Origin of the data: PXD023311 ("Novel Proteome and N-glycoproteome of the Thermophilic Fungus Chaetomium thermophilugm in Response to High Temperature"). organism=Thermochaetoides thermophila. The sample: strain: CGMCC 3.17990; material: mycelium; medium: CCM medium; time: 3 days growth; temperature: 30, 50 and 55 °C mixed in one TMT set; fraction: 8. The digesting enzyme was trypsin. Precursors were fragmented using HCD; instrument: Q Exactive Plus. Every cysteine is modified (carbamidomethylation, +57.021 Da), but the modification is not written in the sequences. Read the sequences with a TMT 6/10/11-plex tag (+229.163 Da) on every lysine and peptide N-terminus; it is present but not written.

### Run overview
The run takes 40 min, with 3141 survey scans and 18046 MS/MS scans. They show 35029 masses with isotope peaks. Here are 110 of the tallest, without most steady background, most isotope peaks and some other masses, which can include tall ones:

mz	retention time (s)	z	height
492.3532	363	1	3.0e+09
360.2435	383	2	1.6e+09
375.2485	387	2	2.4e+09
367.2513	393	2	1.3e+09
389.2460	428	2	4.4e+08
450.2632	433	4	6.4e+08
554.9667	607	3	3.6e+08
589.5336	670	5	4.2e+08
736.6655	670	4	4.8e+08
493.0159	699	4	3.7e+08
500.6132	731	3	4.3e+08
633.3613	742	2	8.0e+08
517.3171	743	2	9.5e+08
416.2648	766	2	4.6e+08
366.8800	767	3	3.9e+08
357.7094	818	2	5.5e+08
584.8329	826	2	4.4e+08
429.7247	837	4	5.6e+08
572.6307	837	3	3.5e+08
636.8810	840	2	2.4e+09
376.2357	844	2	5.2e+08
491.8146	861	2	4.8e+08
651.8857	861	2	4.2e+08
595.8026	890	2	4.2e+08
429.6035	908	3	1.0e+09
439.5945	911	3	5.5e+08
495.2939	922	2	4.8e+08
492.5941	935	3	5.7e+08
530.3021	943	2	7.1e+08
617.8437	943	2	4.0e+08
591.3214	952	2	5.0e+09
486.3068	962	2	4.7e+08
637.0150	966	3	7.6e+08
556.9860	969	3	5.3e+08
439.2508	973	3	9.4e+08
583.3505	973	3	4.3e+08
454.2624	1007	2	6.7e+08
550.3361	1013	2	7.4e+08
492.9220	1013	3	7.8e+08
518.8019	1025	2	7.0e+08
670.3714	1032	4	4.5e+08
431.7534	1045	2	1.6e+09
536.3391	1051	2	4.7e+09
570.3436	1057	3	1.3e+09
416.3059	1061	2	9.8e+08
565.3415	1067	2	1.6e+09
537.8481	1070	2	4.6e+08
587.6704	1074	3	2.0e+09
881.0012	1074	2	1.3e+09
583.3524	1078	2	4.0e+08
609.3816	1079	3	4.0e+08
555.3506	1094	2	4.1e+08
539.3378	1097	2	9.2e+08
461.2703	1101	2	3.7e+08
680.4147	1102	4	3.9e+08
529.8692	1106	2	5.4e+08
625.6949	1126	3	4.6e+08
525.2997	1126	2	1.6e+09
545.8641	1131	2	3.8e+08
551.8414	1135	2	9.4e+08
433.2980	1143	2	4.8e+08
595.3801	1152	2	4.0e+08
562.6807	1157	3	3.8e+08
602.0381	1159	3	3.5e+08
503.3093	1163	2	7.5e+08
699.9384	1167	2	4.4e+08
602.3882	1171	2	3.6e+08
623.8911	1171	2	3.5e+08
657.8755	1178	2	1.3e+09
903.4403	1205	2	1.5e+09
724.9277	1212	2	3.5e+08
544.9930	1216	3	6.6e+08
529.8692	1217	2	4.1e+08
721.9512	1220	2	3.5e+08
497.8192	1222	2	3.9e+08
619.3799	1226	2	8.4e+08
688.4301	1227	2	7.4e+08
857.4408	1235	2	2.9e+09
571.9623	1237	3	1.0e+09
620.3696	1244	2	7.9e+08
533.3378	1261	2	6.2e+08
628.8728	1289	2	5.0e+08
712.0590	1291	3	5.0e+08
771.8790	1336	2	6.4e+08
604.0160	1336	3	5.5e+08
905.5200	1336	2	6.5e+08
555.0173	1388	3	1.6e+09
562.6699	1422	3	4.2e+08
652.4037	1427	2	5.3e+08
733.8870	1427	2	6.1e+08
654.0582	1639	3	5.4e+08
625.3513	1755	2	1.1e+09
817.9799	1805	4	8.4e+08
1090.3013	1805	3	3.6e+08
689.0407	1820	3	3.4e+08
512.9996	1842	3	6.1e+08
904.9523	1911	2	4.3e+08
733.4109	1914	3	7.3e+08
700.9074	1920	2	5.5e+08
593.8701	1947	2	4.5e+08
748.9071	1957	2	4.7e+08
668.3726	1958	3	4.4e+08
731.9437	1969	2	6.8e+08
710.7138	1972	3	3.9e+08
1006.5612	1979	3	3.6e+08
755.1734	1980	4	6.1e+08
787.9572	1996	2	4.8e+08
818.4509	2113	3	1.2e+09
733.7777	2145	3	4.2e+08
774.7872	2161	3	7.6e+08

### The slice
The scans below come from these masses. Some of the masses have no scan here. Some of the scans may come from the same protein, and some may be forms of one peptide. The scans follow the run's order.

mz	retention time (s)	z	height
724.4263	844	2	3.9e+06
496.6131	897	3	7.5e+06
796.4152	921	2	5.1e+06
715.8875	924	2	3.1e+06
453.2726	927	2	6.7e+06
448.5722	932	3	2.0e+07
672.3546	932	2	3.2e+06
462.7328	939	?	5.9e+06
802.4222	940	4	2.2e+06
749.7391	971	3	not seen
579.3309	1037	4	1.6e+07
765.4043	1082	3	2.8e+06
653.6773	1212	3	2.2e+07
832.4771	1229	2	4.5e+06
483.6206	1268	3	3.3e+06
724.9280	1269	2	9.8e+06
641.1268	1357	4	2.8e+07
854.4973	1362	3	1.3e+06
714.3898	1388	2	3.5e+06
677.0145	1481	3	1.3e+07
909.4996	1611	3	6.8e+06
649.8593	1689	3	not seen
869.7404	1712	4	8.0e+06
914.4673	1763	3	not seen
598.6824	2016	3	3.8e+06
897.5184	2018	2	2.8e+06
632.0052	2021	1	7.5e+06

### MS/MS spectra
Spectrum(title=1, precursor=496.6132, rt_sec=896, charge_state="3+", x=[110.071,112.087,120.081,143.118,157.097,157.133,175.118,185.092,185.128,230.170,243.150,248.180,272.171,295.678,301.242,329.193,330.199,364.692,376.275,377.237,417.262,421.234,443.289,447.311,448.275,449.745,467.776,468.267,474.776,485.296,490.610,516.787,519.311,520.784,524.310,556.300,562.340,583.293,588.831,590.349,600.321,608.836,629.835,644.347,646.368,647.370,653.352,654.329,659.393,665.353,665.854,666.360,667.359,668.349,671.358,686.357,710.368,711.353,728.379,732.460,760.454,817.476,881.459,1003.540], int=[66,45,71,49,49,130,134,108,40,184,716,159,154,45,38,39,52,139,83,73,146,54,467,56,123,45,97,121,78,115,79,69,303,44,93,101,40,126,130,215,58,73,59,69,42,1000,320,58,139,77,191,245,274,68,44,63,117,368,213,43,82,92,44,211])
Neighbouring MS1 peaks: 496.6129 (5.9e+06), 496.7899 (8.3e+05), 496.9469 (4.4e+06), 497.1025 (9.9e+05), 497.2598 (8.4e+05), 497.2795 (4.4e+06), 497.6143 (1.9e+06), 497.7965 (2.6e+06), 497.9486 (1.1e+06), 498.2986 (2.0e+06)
Peak identities: 175.118 = y1; 272.171 = y2; 485.296 = y4; 243.150 = y4++; 600.321 = y5; 671.358 = y6; 728.379 = y7; 364.692 = y7++; 421.234 = y8++; 449.745 = y9++; 520.784 = y11++; 556.300 = y12++; 377.237 = b1; 448.275 = b2; 519.311 = b3; 590.349 = b4; 647.370 = b5; 760.454 = b6; 817.476 = b7; 1003.540 = b9; 608.836 = b11++; 468.267 = y4-NH3; 583.293 = y5-NH3; 653.352 = y6-H2O; 654.329 = y6-NH3; 710.368 = y7-H2O; 711.353 = y7-NH3; 881.459 = y9-NH3; 732.460 = a6; 490.610 = precursor-H2O+++; 112.087 = R-NH3 immonium; 120.081 = F immonium; 230.170 = cleaved tag
Candidates:
1. FAAAGIGADGRPR - firm
Protein: Uncharacterized protein (CTHT_0070240, G0SHJ5, Chaetomium thermophilum)

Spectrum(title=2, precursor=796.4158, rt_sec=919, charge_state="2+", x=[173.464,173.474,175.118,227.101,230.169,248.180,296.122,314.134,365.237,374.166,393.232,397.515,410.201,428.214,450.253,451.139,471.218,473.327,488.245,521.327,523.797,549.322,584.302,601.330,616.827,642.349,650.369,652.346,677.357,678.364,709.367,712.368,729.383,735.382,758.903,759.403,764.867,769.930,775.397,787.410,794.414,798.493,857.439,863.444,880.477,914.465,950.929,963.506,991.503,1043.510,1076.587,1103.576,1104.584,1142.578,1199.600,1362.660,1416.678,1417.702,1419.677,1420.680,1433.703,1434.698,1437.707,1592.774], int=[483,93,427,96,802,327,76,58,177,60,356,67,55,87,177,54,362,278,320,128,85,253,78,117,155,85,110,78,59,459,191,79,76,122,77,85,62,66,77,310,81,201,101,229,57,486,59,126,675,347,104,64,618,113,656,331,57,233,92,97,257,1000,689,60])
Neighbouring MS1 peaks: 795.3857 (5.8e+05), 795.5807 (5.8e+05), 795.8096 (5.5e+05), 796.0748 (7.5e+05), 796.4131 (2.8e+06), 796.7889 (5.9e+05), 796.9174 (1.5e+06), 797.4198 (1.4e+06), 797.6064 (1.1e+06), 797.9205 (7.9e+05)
Peak identities: 175.118 = y1; 488.245 = y4; 601.330 = y5; 729.383 = y6; 857.439 = y7; 914.465 = y8; 1043.510 = y9; 1142.578 = y10; 1199.600 = y11; 393.232 = b1; 450.253 = b2; 549.322 = b3; 678.364 = b4; 735.382 = b5; 863.444 = b6; 991.503 = b7; 1104.584 = b8; 1417.702 = b11; 374.166 = y3-NH3; 471.218 = y4-NH3; 584.302 = y5-NH3; 712.368 = y6-NH3; 365.237 = a1; 521.327 = a3; 650.369 = a4; 963.506 = a7; 1076.587 = a8; 787.410 = precursor-H2O++; 296.122 = internal PSE-H2O; 314.134 = internal PSE; 230.169 = cleaved tag
Candidates:
1. YGVEGQQLPSER - firm
Protein: Uncharacterized protein (CTHT_0026470, G0S6J8, Chaetomium thermophilum)

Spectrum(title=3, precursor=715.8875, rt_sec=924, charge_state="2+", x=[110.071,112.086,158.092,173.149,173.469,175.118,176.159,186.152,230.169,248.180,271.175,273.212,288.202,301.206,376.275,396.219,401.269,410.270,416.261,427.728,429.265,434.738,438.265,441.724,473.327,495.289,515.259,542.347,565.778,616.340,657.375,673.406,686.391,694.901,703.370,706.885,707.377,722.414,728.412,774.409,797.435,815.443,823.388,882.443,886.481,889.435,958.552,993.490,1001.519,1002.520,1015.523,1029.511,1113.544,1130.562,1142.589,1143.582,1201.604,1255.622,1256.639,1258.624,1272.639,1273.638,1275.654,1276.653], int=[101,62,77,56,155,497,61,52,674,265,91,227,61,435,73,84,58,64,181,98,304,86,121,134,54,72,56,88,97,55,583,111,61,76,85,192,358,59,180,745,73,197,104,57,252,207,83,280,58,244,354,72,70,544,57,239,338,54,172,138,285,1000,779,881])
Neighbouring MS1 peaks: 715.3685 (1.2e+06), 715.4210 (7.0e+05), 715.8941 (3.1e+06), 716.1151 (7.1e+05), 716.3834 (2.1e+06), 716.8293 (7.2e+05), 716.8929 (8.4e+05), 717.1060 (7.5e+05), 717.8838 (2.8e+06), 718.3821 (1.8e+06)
Peak identities: 175.118 = y1; 288.202 = y2; 416.261 = y3; 616.340 = y5; 703.370 = y6; 774.409 = y7; 889.435 = y8; 1002.520 = y9; 301.206 = b1; 429.265 = b2; 542.347 = b3; 657.375 = b4; 728.412 = b5; 815.443 = b6; 886.481 = b7; 1015.523 = b8; 1143.582 = b9; 158.092 = y1-NH3; 271.175 = y2-NH3; 1113.544 = y10-NH3; 797.435 = b6-H2O; 273.212 = a1; 401.269 = a2; 706.885 = precursor-H2O++; 707.377 = precursor-NH3++; 112.086 = R-NH3 immonium; 230.169 = cleaved tag
Candidates:
1. AQLDASAEQIR - good
Protein: Uncharacterized protein (CTHT_0053710, G0SBI6, Chaetomium thermophilum)
Likely interfering peptide: AHGINCFINR/2 at m/z 715.88, with 438.265 = b2; 495.289 = b3; 722.414 = b5; 823.388 = y6; 882.443 = b6; 993.490 = y8; 1029.511 = b7; 1142.589 = b8; 1256.639 = b9

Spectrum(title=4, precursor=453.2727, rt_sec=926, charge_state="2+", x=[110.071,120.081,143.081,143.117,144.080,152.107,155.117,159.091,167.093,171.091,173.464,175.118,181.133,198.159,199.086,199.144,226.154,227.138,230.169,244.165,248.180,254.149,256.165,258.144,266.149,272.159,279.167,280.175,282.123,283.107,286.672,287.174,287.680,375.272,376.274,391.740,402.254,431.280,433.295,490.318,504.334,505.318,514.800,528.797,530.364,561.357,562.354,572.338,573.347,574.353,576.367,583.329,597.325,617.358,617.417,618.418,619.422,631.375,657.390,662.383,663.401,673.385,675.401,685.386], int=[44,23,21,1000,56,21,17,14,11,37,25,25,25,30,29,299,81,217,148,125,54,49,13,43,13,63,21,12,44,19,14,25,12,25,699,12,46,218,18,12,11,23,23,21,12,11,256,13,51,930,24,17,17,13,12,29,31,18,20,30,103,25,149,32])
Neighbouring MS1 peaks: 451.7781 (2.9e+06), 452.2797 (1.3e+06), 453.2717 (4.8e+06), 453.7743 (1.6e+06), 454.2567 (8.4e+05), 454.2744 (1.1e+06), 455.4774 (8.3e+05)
Peak identities: no ion series assigned
Candidates: no peptide assigned

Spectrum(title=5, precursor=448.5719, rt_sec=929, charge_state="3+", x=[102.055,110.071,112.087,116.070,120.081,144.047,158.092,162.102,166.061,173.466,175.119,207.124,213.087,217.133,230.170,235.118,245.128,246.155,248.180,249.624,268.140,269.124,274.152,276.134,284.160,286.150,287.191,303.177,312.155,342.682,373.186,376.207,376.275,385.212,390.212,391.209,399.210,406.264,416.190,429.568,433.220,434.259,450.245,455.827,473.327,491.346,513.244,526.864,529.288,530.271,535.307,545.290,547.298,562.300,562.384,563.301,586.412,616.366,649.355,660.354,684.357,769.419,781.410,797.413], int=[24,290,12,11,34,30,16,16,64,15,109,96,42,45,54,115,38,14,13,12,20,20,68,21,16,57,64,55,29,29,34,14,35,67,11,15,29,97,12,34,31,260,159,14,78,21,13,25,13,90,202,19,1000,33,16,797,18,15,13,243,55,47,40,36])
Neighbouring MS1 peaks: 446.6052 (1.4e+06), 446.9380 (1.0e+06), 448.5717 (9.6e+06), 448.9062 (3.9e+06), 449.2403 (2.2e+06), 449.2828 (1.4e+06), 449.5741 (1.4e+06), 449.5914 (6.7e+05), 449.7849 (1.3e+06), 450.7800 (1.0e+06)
Peak identities: 175.119 = y1; 303.177 = y2; 450.245 = y3; 547.298 = y4; 274.152 = y4++; 684.357 = y5; 342.682 = y5++; 781.410 = y6; 391.209 = y6++; 287.191 = b1; 434.259 = b2; 563.301 = b3; 660.354 = b4; 797.413 = b5; 399.210 = b5++; 158.092 = y1-NH3; 286.150 = y2-NH3; 433.220 = y3-NH3; 529.288 = y4-H2O; 530.271 = y4-NH3; 545.290 = b3-H2O; 406.264 = a2; 535.307 = a3; 769.419 = a5; 207.124 = internal PH-CO; 217.133 = internal PF-CO; 235.118 = internal PH; 245.128 = internal PF; 276.134 = internal FQ; 373.186 = internal PFQ; 102.055 = E immonium; 110.071 = H immonium; 112.087 = R-NH3 immonium; 120.081 = F immonium; 230.170 = cleaved tag
Candidates:
1. GFEPHPFQR - firm
Protein: Uncharacterized protein (CTHT_0062700, G0SE71, Chaetomium thermophilum)

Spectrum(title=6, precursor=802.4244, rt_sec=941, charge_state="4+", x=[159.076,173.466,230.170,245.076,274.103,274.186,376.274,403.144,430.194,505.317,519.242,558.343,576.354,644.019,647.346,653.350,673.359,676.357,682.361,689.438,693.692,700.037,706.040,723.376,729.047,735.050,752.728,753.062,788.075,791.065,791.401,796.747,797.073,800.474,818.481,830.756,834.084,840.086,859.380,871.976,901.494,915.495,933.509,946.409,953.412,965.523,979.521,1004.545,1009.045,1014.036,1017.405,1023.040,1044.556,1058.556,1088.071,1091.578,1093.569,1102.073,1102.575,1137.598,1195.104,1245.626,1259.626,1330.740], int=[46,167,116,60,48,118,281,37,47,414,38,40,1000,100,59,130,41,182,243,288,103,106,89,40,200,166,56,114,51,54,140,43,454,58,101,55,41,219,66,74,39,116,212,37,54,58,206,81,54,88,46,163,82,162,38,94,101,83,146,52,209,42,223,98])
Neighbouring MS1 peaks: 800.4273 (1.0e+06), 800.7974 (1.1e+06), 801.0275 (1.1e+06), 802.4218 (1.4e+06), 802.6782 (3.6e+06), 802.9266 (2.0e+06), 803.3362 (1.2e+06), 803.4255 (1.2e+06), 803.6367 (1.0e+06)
Peak identities: 376.274 = y1; 505.317 = y2; 576.354 = y3; 689.438 = y4; 818.481 = y5; 933.509 = y6; 1004.545 = y7; 1091.578 = y8; 871.976 = b11++; 915.495 = b12++; 979.521 = b13++; 653.350 = b13+++; 1023.040 = b14++; 682.361 = b14+++; 1058.556 = b15++; 706.040 = b15+++; 1102.073 = b16++; 735.050 = b16+++; 1137.598 = b17++; 1195.104 = b18++; 797.073 = b18+++; 1259.626 = b19++; 840.086 = b19+++; 558.343 = y3-H2O; 800.474 = y5-H2O; 1014.036 = b14-H2O++; 1093.569 = b16-NH3++; 159.076 = internal SA; 245.076 = internal DE; 274.103 = internal SAD; 403.144 = internal SADE; 230.170 = cleaved tag; 1102.575 = b16++ M+1
Candidates:
1. ESLKPRPSMEESQSASADEIAEK - firm
Protein: Uncharacterized protein (CTHT_0041310, G0SA80, Chaetomium thermophilum)

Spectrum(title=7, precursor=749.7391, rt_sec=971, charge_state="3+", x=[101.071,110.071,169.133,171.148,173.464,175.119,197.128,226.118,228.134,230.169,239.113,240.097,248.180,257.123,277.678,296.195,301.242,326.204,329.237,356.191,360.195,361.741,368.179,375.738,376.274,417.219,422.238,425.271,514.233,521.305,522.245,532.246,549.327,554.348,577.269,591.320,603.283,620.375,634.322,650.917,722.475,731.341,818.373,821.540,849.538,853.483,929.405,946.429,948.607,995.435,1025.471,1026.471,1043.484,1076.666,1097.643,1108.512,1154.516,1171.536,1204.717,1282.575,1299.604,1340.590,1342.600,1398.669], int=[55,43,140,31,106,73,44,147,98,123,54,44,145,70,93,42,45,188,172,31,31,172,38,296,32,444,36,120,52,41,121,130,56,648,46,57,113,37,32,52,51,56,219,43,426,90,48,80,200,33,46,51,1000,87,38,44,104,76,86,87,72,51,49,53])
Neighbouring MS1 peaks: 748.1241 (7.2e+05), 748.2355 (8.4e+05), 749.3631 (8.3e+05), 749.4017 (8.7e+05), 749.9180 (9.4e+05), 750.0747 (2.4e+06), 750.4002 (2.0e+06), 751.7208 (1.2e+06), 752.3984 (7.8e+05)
Peak identities: 175.119 = y1; 360.195 = y3; 417.219 = y4; 532.246 = y5; 603.283 = y6; 731.341 = y7; 818.373 = y8; 946.429 = y9; 1043.484 = y10; 522.245 = y10++; 1171.536 = y11; 1299.604 = y12; 1398.669 = y13; 329.237 = b1; 554.348 = b3; 849.538 = b6; 948.607 = b7; 1076.666 = b8; 1204.717 = b9; 929.405 = y9-NH3; 1025.471 = y10-H2O; 1154.516 = y11-NH3; 577.269 = y11-H2O++; 1282.575 = y12-NH3; 301.242 = a1; 821.540 = a6; 169.133 = internal PV-CO; 197.128 = internal PV; 226.118 = internal PQ; 228.134 = internal VQ; 257.123 = internal QQ; 296.195 = internal PVV; 356.191 = internal VQQ; 422.238 = internal PQPV; 521.305 = internal PQPVV; 620.375 = internal PQPVVV; 101.071 = Q immonium; 230.169 = cleaved tag; 1026.471 = y10-H2O M+1
Candidates:
1. VPQPVVVQQPQSQAN[+0.9840]GGQR - firm
Protein: Uncharacterized protein (CTHT_0026470, G0S6J8, Chaetomium thermophilum)

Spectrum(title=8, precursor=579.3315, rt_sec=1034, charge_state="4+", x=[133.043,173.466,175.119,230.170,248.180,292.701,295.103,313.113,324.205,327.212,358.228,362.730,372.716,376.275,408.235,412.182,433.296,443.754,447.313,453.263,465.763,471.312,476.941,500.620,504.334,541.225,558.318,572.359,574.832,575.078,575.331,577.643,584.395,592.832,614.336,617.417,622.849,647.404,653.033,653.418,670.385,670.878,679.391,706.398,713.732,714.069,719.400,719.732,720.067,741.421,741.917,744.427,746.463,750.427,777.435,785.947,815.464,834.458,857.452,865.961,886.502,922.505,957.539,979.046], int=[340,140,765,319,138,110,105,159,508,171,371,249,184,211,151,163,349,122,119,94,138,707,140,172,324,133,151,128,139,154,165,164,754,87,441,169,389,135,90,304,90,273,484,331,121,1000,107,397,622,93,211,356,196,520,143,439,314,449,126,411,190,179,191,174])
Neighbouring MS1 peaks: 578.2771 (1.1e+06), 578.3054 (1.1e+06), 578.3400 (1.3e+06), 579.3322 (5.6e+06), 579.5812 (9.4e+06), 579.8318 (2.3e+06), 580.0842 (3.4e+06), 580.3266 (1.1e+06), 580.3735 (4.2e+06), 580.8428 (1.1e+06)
Peak identities: 175.119 = y1; 647.404 = y3; 324.205 = y3++; 465.763 = y6++; 622.849 = y9++; 679.391 = y10++; 453.263 = y10+++; 476.941 = y11+++; 750.427 = y12++; 500.620 = y12+++; 785.947 = y13++; 865.961 = y14++; 577.643 = y14+++; 922.505 = y15++; 979.046 = y16++; 653.033 = y16+++; 358.228 = b1; 471.312 = b2; 584.395 = b3; 744.427 = b4; 815.464 = b5; 886.502 = b6; 957.539 = b7; 741.421 = b12++; 834.458 = b14++; 714.069 = b16+++; 372.716 = y4-H2O++; 408.235 = y5-H2O++; 614.336 = y9-NH3++; 670.385 = y10-H2O++; 670.878 = y10-NH3++; 706.398 = y11-NH3++; 741.917 = y12-NH3++; 777.435 = y13-NH3++; 857.452 = y14-NH3++; 574.832 = precursor-H2O++++; 575.078 = precursor-NH3++++; 133.043 = C(cam) immonium; 230.170 = cleaved tag; 575.331 = precursor-NH3++++ M+1
Candidates:
1. QLLCAAAIGTRPADKDR - firm
Protein: Inosine-5'-monophosphate dehydrogenase (CTHT_0060430, G0SF13, Chaetomium thermophilum)

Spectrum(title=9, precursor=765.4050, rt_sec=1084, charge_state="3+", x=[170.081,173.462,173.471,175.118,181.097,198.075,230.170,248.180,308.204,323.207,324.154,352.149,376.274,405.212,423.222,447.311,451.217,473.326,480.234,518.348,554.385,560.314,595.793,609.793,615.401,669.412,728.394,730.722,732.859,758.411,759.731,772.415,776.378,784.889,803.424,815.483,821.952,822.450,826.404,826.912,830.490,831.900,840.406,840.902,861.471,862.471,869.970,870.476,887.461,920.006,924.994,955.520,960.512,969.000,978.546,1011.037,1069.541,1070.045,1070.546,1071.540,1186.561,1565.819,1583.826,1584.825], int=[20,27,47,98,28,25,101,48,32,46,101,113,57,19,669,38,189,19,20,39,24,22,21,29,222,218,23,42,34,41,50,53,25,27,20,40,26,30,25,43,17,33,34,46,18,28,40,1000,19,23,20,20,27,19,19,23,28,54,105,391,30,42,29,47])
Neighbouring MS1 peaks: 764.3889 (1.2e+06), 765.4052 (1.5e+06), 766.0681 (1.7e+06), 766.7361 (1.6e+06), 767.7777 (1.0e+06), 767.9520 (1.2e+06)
Peak identities: 376.274 = y1; 447.311 = y2; 518.348 = y3; 615.401 = y4; 308.204 = y4++; 830.490 = y6; 609.793 = b8++; 732.859 = b10++; 776.378 = b11++; 840.406 = b12++; 728.394 = b4-NH3; 759.731 = precursor-NH3+++; 230.170 = cleaved tag; 840.902 = b12++ M+1
Candidates:
1. EMVRPCSEVFSQPAAK - good
Protein: Probable lysosomal cobalamin transporter (CTHT_0058570, G0SCW1, Chaetomium thermophilum)

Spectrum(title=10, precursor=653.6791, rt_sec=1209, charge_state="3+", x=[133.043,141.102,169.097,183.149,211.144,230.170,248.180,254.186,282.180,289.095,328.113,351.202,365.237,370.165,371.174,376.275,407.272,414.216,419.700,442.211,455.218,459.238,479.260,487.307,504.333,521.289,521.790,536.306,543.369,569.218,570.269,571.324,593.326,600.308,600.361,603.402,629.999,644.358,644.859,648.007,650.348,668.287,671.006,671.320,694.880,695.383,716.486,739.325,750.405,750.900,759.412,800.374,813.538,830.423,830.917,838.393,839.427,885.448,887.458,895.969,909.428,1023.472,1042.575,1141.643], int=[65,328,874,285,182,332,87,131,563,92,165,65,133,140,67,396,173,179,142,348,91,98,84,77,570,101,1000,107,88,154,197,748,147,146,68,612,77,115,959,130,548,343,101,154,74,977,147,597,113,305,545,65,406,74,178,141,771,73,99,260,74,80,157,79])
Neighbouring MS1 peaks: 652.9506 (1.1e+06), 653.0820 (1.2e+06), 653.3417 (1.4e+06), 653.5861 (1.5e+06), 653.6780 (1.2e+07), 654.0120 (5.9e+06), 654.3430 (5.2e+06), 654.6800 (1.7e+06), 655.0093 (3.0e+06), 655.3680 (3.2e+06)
Peak identities: no ion series assigned
Candidates: unassigned

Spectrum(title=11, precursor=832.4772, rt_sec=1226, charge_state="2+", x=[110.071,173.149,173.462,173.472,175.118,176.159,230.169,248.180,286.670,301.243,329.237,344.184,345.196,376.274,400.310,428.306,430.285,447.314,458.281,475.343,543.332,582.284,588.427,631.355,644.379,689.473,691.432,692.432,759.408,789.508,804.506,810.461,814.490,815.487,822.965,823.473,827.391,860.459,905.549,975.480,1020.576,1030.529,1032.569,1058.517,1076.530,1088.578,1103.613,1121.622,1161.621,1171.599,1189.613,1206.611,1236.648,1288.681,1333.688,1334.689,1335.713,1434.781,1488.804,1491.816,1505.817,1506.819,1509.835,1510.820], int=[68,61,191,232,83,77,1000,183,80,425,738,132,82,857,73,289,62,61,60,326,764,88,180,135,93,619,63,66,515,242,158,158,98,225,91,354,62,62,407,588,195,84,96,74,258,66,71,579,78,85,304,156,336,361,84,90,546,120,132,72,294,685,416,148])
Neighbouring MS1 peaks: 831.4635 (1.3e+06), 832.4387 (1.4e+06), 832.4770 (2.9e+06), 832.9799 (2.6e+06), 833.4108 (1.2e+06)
Peak identities: 376.274 = y1; 475.343 = y2; 588.427 = y3; 689.473 = y4; 804.506 = y5; 905.549 = y6; 1020.576 = y7; 1121.622 = y8; 1236.648 = y9; 1335.713 = y10; 329.237 = b1; 428.306 = b2; 543.332 = b3; 644.379 = b4; 759.408 = b5; 860.459 = b6; 975.480 = b7; 1076.530 = b8; 1189.613 = b9; 1288.681 = b10; 1103.613 = y8-H2O; 1058.517 = b8-H2O; 1171.599 = b9-H2O; 301.243 = a1; 400.310 = a2; 1161.621 = a9; 823.473 = precursor-H2O++; 230.169 = cleaved tag
Candidates:
1. VVDTDTDTLVK - firm
Protein: Putative GTP-binding protein (CTHT_0032360, G0S560, Chaetomium thermophilum)

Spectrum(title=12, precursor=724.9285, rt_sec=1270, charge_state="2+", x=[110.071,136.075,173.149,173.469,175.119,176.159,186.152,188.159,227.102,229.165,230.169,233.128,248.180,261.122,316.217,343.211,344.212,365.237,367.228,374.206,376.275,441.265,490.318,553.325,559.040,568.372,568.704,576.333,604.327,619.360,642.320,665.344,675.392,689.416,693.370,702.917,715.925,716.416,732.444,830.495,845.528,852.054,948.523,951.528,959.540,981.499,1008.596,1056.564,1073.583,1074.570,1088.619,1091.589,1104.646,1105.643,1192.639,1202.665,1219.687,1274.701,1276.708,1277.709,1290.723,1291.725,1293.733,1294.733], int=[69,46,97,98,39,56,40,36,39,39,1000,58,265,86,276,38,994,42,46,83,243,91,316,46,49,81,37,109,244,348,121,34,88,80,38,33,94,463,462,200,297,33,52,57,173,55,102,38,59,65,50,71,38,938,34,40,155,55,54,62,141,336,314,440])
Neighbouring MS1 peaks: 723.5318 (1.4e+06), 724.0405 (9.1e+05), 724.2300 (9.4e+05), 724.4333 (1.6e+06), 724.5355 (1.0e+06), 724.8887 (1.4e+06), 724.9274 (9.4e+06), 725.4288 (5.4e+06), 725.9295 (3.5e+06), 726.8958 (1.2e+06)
Peak identities: 376.275 = y1; 490.318 = y2; 619.360 = y3; 732.444 = y4; 845.528 = y5; 1008.596 = y6; 1105.643 = y7; 553.325 = y7++; 344.212 = b1; 441.265 = b2; 604.327 = b3; 830.495 = b5; 959.540 = b6; 1073.583 = b7; 1088.619 = y7-NH3; 1056.564 = b7-NH3; 316.217 = a1; 576.333 = a3; 715.925 = precursor-H2O++; 716.416 = precursor-NH3++; 233.128 = internal PY-CO; 261.122 = internal PY; 374.206 = internal PYL; 136.075 = Y immonium; 230.169 = cleaved tag
Candidates:
1. NPYLLENK - firm
Protein: PSP1 C-terminal domain-containing protein (CTHT_0002170, G0RZ95, Chaetomium thermophilum)

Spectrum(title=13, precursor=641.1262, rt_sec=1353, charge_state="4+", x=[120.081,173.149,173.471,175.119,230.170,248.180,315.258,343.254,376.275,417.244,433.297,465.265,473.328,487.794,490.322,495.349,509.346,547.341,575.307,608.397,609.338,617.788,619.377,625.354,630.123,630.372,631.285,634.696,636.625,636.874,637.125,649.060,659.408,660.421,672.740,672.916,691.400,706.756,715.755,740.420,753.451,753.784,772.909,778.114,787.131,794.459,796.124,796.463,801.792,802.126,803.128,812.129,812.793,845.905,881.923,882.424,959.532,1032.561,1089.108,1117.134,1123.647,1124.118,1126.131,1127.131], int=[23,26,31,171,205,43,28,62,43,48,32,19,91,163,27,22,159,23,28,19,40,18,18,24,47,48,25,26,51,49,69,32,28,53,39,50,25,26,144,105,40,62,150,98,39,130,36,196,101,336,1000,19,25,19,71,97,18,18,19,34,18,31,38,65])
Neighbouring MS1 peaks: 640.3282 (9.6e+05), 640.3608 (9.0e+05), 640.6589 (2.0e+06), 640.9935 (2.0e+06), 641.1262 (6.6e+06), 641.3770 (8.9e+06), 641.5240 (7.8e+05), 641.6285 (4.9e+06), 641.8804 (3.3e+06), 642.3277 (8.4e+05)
Peak identities: 175.119 = y1; 417.244 = y3; 487.794 = y6++; 609.338 = y8++; 772.909 = y11++; 634.696 = y12+++; 691.400 = y14+++; 740.420 = y15+++; 343.254 = b1; 490.322 = b2; 547.341 = b3; 660.421 = b4; 509.346 = b5++; 608.397 = b7++; 672.916 = b8++; 794.459 = b10++; 649.060 = b11+++; 672.740 = b12+++; 715.755 = b13+++; 753.451 = b14+++; 796.463 = b15+++; 315.258 = a1; 636.625 = precursor-H2O++++; 636.874 = precursor-NH3++++; 120.081 = F immonium; 230.170 = cleaved tag; 637.125 = precursor-NH3++++ M+1; 753.784 = b14+++ M+1
Candidates:
1. LFGLKPTEQDKAELER - firm
Protein: Uncharacterized protein (CTHT_0029690, G0S8F4, Chaetomium thermophilum)

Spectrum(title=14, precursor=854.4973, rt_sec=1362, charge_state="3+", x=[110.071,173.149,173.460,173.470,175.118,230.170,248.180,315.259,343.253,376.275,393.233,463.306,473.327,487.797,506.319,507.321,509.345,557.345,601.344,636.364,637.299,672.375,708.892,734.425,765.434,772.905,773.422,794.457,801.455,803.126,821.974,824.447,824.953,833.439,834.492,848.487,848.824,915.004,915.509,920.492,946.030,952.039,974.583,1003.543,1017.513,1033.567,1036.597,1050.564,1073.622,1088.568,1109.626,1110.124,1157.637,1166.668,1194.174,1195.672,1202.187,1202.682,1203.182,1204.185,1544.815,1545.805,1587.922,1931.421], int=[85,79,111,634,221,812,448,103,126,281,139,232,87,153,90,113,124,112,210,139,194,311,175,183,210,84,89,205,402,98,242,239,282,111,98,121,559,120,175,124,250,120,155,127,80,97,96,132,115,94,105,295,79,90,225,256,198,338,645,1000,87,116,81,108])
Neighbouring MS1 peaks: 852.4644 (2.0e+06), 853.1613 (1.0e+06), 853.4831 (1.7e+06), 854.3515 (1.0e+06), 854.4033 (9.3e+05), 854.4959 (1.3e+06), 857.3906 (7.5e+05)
The same neutral mass as scan 13, at another charge and at about the same time. Recurring here: scan 13's b1, b5++, b10++, y1, y6++ and y11++.
Peak identities: 175.118 = y1; 974.583 = y6; 487.797 = y6++; 1544.815 = y11; 772.905 = y11++; 1036.597 = y14++; 1110.124 = y15++; 343.253 = b1; 509.345 = b5++; 1587.922 = b10; 794.457 = b10++; 1194.174 = b15++; 315.259 = a1; 848.487 = precursor-H2O+++; 848.824 = precursor-NH3+++; 230.170 = cleaved tag; 1545.805 = y11 M+1
Candidates:
1. LFGLKPTEQDKAELER - good
Protein: Uncharacterized protein (CTHT_0029690, G0S8F4, Chaetomium thermophilum)

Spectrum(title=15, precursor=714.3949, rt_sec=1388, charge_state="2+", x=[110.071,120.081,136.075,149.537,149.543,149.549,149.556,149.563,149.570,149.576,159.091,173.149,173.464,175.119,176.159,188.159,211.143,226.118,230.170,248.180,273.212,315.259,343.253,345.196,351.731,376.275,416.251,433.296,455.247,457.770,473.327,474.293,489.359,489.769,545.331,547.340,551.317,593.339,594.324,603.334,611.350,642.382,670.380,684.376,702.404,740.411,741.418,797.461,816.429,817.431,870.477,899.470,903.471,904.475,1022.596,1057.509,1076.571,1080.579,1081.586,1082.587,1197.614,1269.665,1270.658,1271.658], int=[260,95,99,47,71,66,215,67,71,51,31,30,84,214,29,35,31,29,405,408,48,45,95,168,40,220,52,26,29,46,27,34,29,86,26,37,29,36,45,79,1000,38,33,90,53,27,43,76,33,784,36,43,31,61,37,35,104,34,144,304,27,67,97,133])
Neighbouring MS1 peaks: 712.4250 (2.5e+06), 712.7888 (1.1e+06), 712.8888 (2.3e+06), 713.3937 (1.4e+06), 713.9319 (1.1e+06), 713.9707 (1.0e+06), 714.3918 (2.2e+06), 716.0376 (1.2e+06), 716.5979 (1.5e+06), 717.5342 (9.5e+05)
Peak identities: 175.119 = y1; 611.350 = y5; 343.253 = b1; 474.293 = b2; 603.334 = b3; 702.404 = b4; 817.431 = b5; 593.339 = y5-H2O; 594.324 = y5-NH3; 315.259 = a1; 230.170 = cleaved tag
Candidates:
1. LMEVDPPIER - tentative
Protein: Putative transcription initiation factor (CTHT_0023850, G0S527, Chaetomium thermophilum), if the peptide is right

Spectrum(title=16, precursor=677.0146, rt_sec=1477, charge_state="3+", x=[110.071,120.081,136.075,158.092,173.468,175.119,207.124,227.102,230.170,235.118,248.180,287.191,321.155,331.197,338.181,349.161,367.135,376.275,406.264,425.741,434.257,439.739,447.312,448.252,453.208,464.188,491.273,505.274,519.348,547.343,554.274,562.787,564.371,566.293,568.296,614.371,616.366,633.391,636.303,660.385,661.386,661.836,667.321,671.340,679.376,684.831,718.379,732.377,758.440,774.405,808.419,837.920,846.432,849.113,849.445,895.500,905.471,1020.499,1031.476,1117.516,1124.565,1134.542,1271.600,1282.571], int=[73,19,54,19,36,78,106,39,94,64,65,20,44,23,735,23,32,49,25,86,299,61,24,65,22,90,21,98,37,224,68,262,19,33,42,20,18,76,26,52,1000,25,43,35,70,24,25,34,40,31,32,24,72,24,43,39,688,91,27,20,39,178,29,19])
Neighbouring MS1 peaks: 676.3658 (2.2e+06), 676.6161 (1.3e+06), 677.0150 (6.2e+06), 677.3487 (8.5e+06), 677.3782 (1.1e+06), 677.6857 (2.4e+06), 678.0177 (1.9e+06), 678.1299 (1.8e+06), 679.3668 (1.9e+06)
Peak identities: 175.119 = y1; 338.181 = y2; 453.208 = y3; 566.293 = y4; 679.376 = y5; 808.419 = y6; 905.471 = y7; 1020.499 = y8; 1134.542 = y9; 1271.600 = y10; 636.303 = y10++; 684.831 = y11++; 287.191 = b1; 434.257 = b2; 547.343 = b3; 661.386 = b4; 758.440 = b5; 895.500 = b6; 448.252 = b6++; 505.274 = b7++; 1124.565 = b8; 562.787 = b8++; 732.377 = b11++; 846.432 = b13++; 158.092 = y1-NH3; 321.155 = y2-NH3; 1117.516 = y9-NH3; 439.739 = b6-NH3++; 554.274 = b8-NH3++; 667.321 = b10-NH3++; 837.920 = b13-NH3++; 406.264 = a2; 519.348 = a3; 633.391 = a4; 671.340 = precursor-NH3+++; 207.124 = internal PH-CO; 227.102 = internal PE; 235.118 = internal PH; 349.161 = internal NPH; 367.135 = internal HND; 464.188 = internal PHND; 568.296 = internal PEILD; 110.071 = H immonium; 120.081 = F immonium; 136.075 = Y immonium; 230.170 = cleaved tag
Candidates:
1. GFLNPHNDPEILDYR - firm
Protein: Inosine-5'-monophosphate dehydrogenase (CTHT_0060430, G0SF13, Chaetomium thermophilum)

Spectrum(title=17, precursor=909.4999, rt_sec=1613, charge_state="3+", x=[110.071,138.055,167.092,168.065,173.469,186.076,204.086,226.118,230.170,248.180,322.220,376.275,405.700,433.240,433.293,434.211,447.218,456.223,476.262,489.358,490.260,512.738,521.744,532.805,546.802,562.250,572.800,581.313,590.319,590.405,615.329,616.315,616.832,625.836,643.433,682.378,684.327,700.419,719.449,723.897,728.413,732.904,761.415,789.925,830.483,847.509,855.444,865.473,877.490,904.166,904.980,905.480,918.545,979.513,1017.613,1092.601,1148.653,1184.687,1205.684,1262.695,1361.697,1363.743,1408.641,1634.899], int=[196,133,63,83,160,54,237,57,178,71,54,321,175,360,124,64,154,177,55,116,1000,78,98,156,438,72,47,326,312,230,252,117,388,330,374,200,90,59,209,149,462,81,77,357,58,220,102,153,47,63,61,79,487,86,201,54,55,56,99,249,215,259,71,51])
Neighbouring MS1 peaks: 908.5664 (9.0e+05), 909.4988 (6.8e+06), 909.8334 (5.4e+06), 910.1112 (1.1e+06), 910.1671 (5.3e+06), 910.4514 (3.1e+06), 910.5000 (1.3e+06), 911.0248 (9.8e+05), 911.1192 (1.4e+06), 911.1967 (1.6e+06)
Peak identities: 376.275 = y1; 489.358 = y2; 590.405 = y3; 719.449 = y4; 847.509 = y5; 918.545 = y6; 1017.613 = y7; 1148.653 = y8; 1205.684 = y9; 1262.695 = y10; 1634.899 = y14; 615.329 = b5; 728.413 = b6; 865.473 = b7; 433.240 = b7++; 979.513 = b8; 490.260 = b8++; 1092.601 = b9; 546.802 = b9++; 590.319 = b10++; 625.836 = b11++; 1363.743 = b12; 682.378 = b12++; 732.904 = b13++; 761.415 = b14++; 789.925 = b15++; 855.444 = b16++; 904.980 = b17++; 830.483 = y5-NH3; 581.313 = b10-H2O++; 616.832 = b11-H2O++; 723.897 = b13-H2O++; 700.419 = a6; 110.071 = H immonium; 230.170 = cleaved tag; 905.480 = b17++ M+1
Candidates:
1. AAGGELHNISALTGGMVAQETIK - firm
Protein: NEDD8-activating enzyme E1 regulatory subunit (CTHT_0033830, G0S5W2, Chaetomium thermophilum)

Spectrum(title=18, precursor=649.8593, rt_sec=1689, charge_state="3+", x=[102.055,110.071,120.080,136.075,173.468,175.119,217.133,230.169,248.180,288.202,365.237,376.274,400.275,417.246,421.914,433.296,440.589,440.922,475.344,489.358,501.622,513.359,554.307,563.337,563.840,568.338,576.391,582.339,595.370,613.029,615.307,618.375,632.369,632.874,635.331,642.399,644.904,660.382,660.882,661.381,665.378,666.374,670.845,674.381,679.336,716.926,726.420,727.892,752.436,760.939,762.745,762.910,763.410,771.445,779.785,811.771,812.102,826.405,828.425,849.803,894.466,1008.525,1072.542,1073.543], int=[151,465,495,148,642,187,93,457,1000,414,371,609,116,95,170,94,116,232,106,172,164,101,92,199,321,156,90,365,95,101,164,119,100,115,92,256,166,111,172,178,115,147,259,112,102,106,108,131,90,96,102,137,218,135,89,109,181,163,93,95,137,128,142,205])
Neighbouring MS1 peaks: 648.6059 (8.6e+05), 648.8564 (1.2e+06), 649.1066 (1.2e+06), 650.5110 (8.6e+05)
Peak identities: no ion series assigned
Candidates: not identified

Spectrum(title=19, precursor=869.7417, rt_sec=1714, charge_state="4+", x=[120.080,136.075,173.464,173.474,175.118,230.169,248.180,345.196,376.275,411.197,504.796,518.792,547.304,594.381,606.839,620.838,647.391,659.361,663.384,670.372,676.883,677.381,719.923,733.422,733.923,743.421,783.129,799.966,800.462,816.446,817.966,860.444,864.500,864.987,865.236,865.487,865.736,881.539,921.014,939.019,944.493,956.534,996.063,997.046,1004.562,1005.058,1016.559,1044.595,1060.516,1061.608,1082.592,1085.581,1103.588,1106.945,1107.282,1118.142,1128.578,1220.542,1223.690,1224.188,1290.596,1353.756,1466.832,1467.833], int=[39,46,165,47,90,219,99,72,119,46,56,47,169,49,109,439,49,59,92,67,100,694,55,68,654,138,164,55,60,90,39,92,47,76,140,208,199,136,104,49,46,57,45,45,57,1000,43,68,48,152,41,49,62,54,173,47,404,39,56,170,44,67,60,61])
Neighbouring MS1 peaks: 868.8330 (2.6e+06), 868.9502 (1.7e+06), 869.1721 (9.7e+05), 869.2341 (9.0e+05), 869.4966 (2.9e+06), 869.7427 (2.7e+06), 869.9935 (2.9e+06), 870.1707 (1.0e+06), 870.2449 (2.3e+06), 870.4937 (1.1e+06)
Peak identities: 175.118 = y1; 659.361 = y6; 944.493 = y9; 1128.578 = y11; 743.421 = y12++; 799.966 = y13++; 921.014 = y15++; 956.534 = y16++; 1005.058 = y17++; 670.372 = y17+++; 1061.608 = y18++; 1118.142 = y19++; 345.196 = b1; 518.792 = b5++; 547.304 = b6++; 620.838 = b7++; 1353.756 = b8; 677.381 = b8++; 1466.832 = b9; 733.923 = b9++; 817.966 = b11++; 939.019 = b13++; 783.129 = b15+++; 1467.833 = y12-H2O; 864.987 = precursor-H2O++++; 865.236 = precursor-NH3++++; 411.197 = internal PANQ; 881.539 = internal PANQIK; 120.080 = F immonium; 136.075 = Y immonium; 230.169 = cleaved tag; 800.462 = y13++ M+1; 865.487 = precursor-NH3++++ M+1; 865.736 = precursor-NH3++++ M+2
Candidates:
1. DKGNYGFLLPANQIKPSGVEAWAGVR selected as M+1 - firm
Protein: Carboxypeptidase M14A (CTHT_0018930, G0S2Y4, Chaetomium thermophilum)

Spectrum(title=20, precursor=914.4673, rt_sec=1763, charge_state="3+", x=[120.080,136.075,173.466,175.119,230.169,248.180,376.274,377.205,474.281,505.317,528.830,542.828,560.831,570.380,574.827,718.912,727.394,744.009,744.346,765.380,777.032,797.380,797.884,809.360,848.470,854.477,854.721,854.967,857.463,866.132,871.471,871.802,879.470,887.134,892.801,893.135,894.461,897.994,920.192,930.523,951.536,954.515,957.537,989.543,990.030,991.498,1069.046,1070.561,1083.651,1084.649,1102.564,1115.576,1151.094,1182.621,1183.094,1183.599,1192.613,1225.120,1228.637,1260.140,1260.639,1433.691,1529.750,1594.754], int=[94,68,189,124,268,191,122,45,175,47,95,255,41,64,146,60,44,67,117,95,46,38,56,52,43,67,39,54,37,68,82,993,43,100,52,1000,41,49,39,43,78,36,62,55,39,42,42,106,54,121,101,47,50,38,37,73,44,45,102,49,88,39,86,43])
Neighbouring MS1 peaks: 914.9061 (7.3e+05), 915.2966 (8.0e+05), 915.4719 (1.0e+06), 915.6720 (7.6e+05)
Peak identities: 175.119 = y1; 474.281 = y3; 797.380 = y13++; 1183.094 = y19++; 377.205 = b1; 574.827 = b7++; 879.470 = b13++; 991.498 = y8-CH4SO; 1529.750 = y13-CH4SO; 765.380 = y13-CH4SO++; 1151.094 = y19-CH4SO++; 727.394 = b6-CH4SO; 1084.649 = b7-CH4SO; 893.135 = precursor-CH4SO+++; 120.080 = F immonium; 230.169 = cleaved tag; 797.884 = y13++ M+1; 1183.599 = y19++ M+1
Candidates:
1. M[+15.9949]AASGQKPPGTWATFM[+15.9949]DIWR - fair
Protein: Putative mitochondrial carrier protein (CTHT_0008520, G0S028, Chaetomium thermophilum), if the peptide is right

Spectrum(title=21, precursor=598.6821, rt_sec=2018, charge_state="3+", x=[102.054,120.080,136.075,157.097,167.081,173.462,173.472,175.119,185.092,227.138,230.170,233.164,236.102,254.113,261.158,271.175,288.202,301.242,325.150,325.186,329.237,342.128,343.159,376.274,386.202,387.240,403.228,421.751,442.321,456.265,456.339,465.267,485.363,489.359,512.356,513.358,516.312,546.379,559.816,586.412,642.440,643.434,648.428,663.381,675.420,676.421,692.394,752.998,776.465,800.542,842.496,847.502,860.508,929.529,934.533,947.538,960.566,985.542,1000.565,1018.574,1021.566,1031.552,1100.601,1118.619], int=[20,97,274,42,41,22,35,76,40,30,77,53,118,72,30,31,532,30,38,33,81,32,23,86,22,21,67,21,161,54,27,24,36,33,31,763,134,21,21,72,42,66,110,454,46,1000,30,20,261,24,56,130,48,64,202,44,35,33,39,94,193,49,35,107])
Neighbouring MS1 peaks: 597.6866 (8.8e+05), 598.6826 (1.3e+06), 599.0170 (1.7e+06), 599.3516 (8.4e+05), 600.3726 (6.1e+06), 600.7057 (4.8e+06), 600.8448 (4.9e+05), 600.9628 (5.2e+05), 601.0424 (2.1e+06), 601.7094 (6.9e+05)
Peak identities: 175.119 = y1; 288.202 = y2; 403.228 = y3; 516.312 = y4; 663.381 = y5; 776.465 = y6; 847.502 = y7; 934.533 = y8; 1021.566 = y9; 1118.619 = y10; 559.816 = y10++; 329.237 = b1; 442.321 = b2; 513.358 = b3; 676.421 = b4; 860.508 = b6; 947.538 = b7; 1018.574 = b8; 271.175 = y2-NH3; 386.202 = y3-NH3; 1100.601 = y10-H2O; 842.496 = b6-H2O; 929.529 = b7-H2O; 1000.565 = b8-H2O; 301.242 = a1; 485.363 = a3; 648.428 = a4; 157.097 = internal PS-CO; 167.081 = internal PS-H2O; 185.092 = internal PS; 233.164 = internal LF-CO; 261.158 = internal LF; 343.159 = internal PSSA; 120.080 = F immonium; 136.075 = Y immonium; 230.170 = cleaved tag
Candidates:
1. VIAYPSSALFIDLR - firm
Protein: Zn(2)-C6 fungal-type domain-containing protein (CTHT_0050850, G0SD53, Chaetomium thermophilum)

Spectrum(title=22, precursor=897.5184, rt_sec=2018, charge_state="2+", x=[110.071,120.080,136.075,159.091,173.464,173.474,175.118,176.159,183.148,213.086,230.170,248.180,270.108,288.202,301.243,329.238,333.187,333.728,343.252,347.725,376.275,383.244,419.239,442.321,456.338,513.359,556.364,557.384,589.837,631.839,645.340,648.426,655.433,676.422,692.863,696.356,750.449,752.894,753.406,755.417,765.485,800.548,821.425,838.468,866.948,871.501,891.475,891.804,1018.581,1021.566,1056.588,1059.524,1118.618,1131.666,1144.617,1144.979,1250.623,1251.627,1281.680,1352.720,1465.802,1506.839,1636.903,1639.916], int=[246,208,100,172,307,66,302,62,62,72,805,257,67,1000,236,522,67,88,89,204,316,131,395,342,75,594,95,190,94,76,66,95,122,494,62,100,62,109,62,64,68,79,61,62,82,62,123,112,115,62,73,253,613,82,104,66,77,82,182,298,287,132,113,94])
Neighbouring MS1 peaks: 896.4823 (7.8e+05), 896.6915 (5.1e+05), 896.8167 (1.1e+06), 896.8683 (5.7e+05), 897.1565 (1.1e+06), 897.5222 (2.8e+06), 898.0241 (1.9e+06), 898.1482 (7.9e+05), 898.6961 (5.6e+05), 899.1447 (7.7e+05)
The same neutral mass as scan 21, in a different charge state and at about the same time. Recurring here: that scan's b2, b3, b4, b8, y1, y2, y9 and y10.
Peak identities: 175.118 = y1; 288.202 = y2; 1021.566 = y9; 1118.618 = y10; 1281.680 = y11; 1352.720 = y12; 1465.802 = y13; 329.238 = b1; 442.321 = b2; 513.359 = b3; 676.422 = b4; 1018.581 = b8; 1131.666 = b9; 1506.839 = b12; 301.243 = a1; 648.426 = a4; 120.080 = F immonium; 136.075 = Y immonium; 230.170 = cleaved tag
Candidates:
1. VIAYPSSALFIDLR - firm
Protein: Zn(2)-C6 fungal-type domain-containing protein (CTHT_0050850, G0SD53, Chaetomium thermophilum)

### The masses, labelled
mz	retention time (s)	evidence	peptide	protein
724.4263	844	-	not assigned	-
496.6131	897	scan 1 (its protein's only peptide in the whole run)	FAAAGIGADGRPR	Uncharacterized protein (G0SHJ5) (rests on one peptide)
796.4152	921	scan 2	YGVEGQQLPSER	Uncharacterized protein (G0S6J8)
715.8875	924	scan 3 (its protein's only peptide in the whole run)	AQLDASAEQIR	Uncharacterized protein (G0SBI6) (rests on one peptide)
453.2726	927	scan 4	not assigned	-
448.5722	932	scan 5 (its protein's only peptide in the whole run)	GFEPHPFQR	Uncharacterized protein (G0SE71) (rests on one peptide)
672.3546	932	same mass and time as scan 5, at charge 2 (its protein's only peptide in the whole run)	GFEPHPFQR	Uncharacterized protein (G0SE71) (rests on one peptide)
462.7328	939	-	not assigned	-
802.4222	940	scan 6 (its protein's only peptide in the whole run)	ESLKPRPSMEESQSASADEIAEK	Uncharacterized protein (G0SA80) (rests on one peptide)
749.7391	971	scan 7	VPQPVVVQQPQSQAN[+0.9840]GGQR	Uncharacterized protein (G0S6J8)
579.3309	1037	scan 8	QLLCAAAIGTRPADKDR	Inosine-5'-monophosphate dehydrogenase (G0SF13)
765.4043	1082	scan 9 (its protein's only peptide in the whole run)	EMVRPCSEVFSQPAAK	Probable lysosomal cobalamin transporter (G0SCW1) (rests on one peptide)
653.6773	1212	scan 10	not assigned	-
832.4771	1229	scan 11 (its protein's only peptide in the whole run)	VVDTDTDTLVK	Putative GTP-binding protein (G0S560) (rests on one peptide)
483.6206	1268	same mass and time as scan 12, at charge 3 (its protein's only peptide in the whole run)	NPYLLENK	PSP1 C-terminal domain-containing protein (G0RZ95) (rests on one peptide)
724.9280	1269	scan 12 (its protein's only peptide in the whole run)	NPYLLENK	PSP1 C-terminal domain-containing protein (G0RZ95) (rests on one peptide)
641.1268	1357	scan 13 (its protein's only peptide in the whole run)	LFGLKPTEQDKAELER	Uncharacterized protein (G0S8F4) (rests on one peptide)
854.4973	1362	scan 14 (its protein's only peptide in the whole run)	LFGLKPTEQDKAELER	Uncharacterized protein (G0S8F4) (rests on one peptide)
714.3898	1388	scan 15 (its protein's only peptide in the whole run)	LMEVDPPIER (only a guess)	Putative transcription initiation factor (G0S527), if the peptide is right (rests on one peptide)
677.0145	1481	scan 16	GFLNPHNDPEILDYR	Inosine-5'-monophosphate dehydrogenase (G0SF13)
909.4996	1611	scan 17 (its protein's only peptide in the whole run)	AAGGELHNISALTGGMVAQETIK	NEDD8-activating enzyme E1 regulatory subunit (G0S5W2) (rests on one peptide)
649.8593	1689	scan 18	not assigned	-
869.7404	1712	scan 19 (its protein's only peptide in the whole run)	DKGNYGFLLPANQIKPSGVEAWAGVR selected as M+1	Carboxypeptidase M14A (G0S2Y4) (rests on one peptide)
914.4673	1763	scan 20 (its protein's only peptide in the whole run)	M[+15.9949]AASGQKPPGTWATFM[+15.9949]DIWR (uncertain)	Putative mitochondrial carrier protein (G0S028), if the peptide is right (rests on one peptide)
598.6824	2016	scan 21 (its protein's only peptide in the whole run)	VIAYPSSALFIDLR	Zn(2)-C6 fungal-type domain-containing protein (G0SD53) (rests on one peptide)
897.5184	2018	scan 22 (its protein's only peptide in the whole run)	VIAYPSSALFIDLR	Zn(2)-C6 fungal-type domain-containing protein (G0SD53) (rests on one peptide)
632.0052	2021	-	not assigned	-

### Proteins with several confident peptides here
- Scans 2 and 7: 2 peptides of Uncharacterized protein (CTHT_0026470, G0S6J8, Chaetomium thermophilum). These scans cover residues 358-369 and 433-451 of its 471 residues.
- Scans 8 and 16: 2 peptides of Inosine-5'-monophosphate dehydrogenase (CTHT_0060430, G0SF13, Chaetomium thermophilum). These scans cover residues 6-20 and 259-275 of its 543 residues.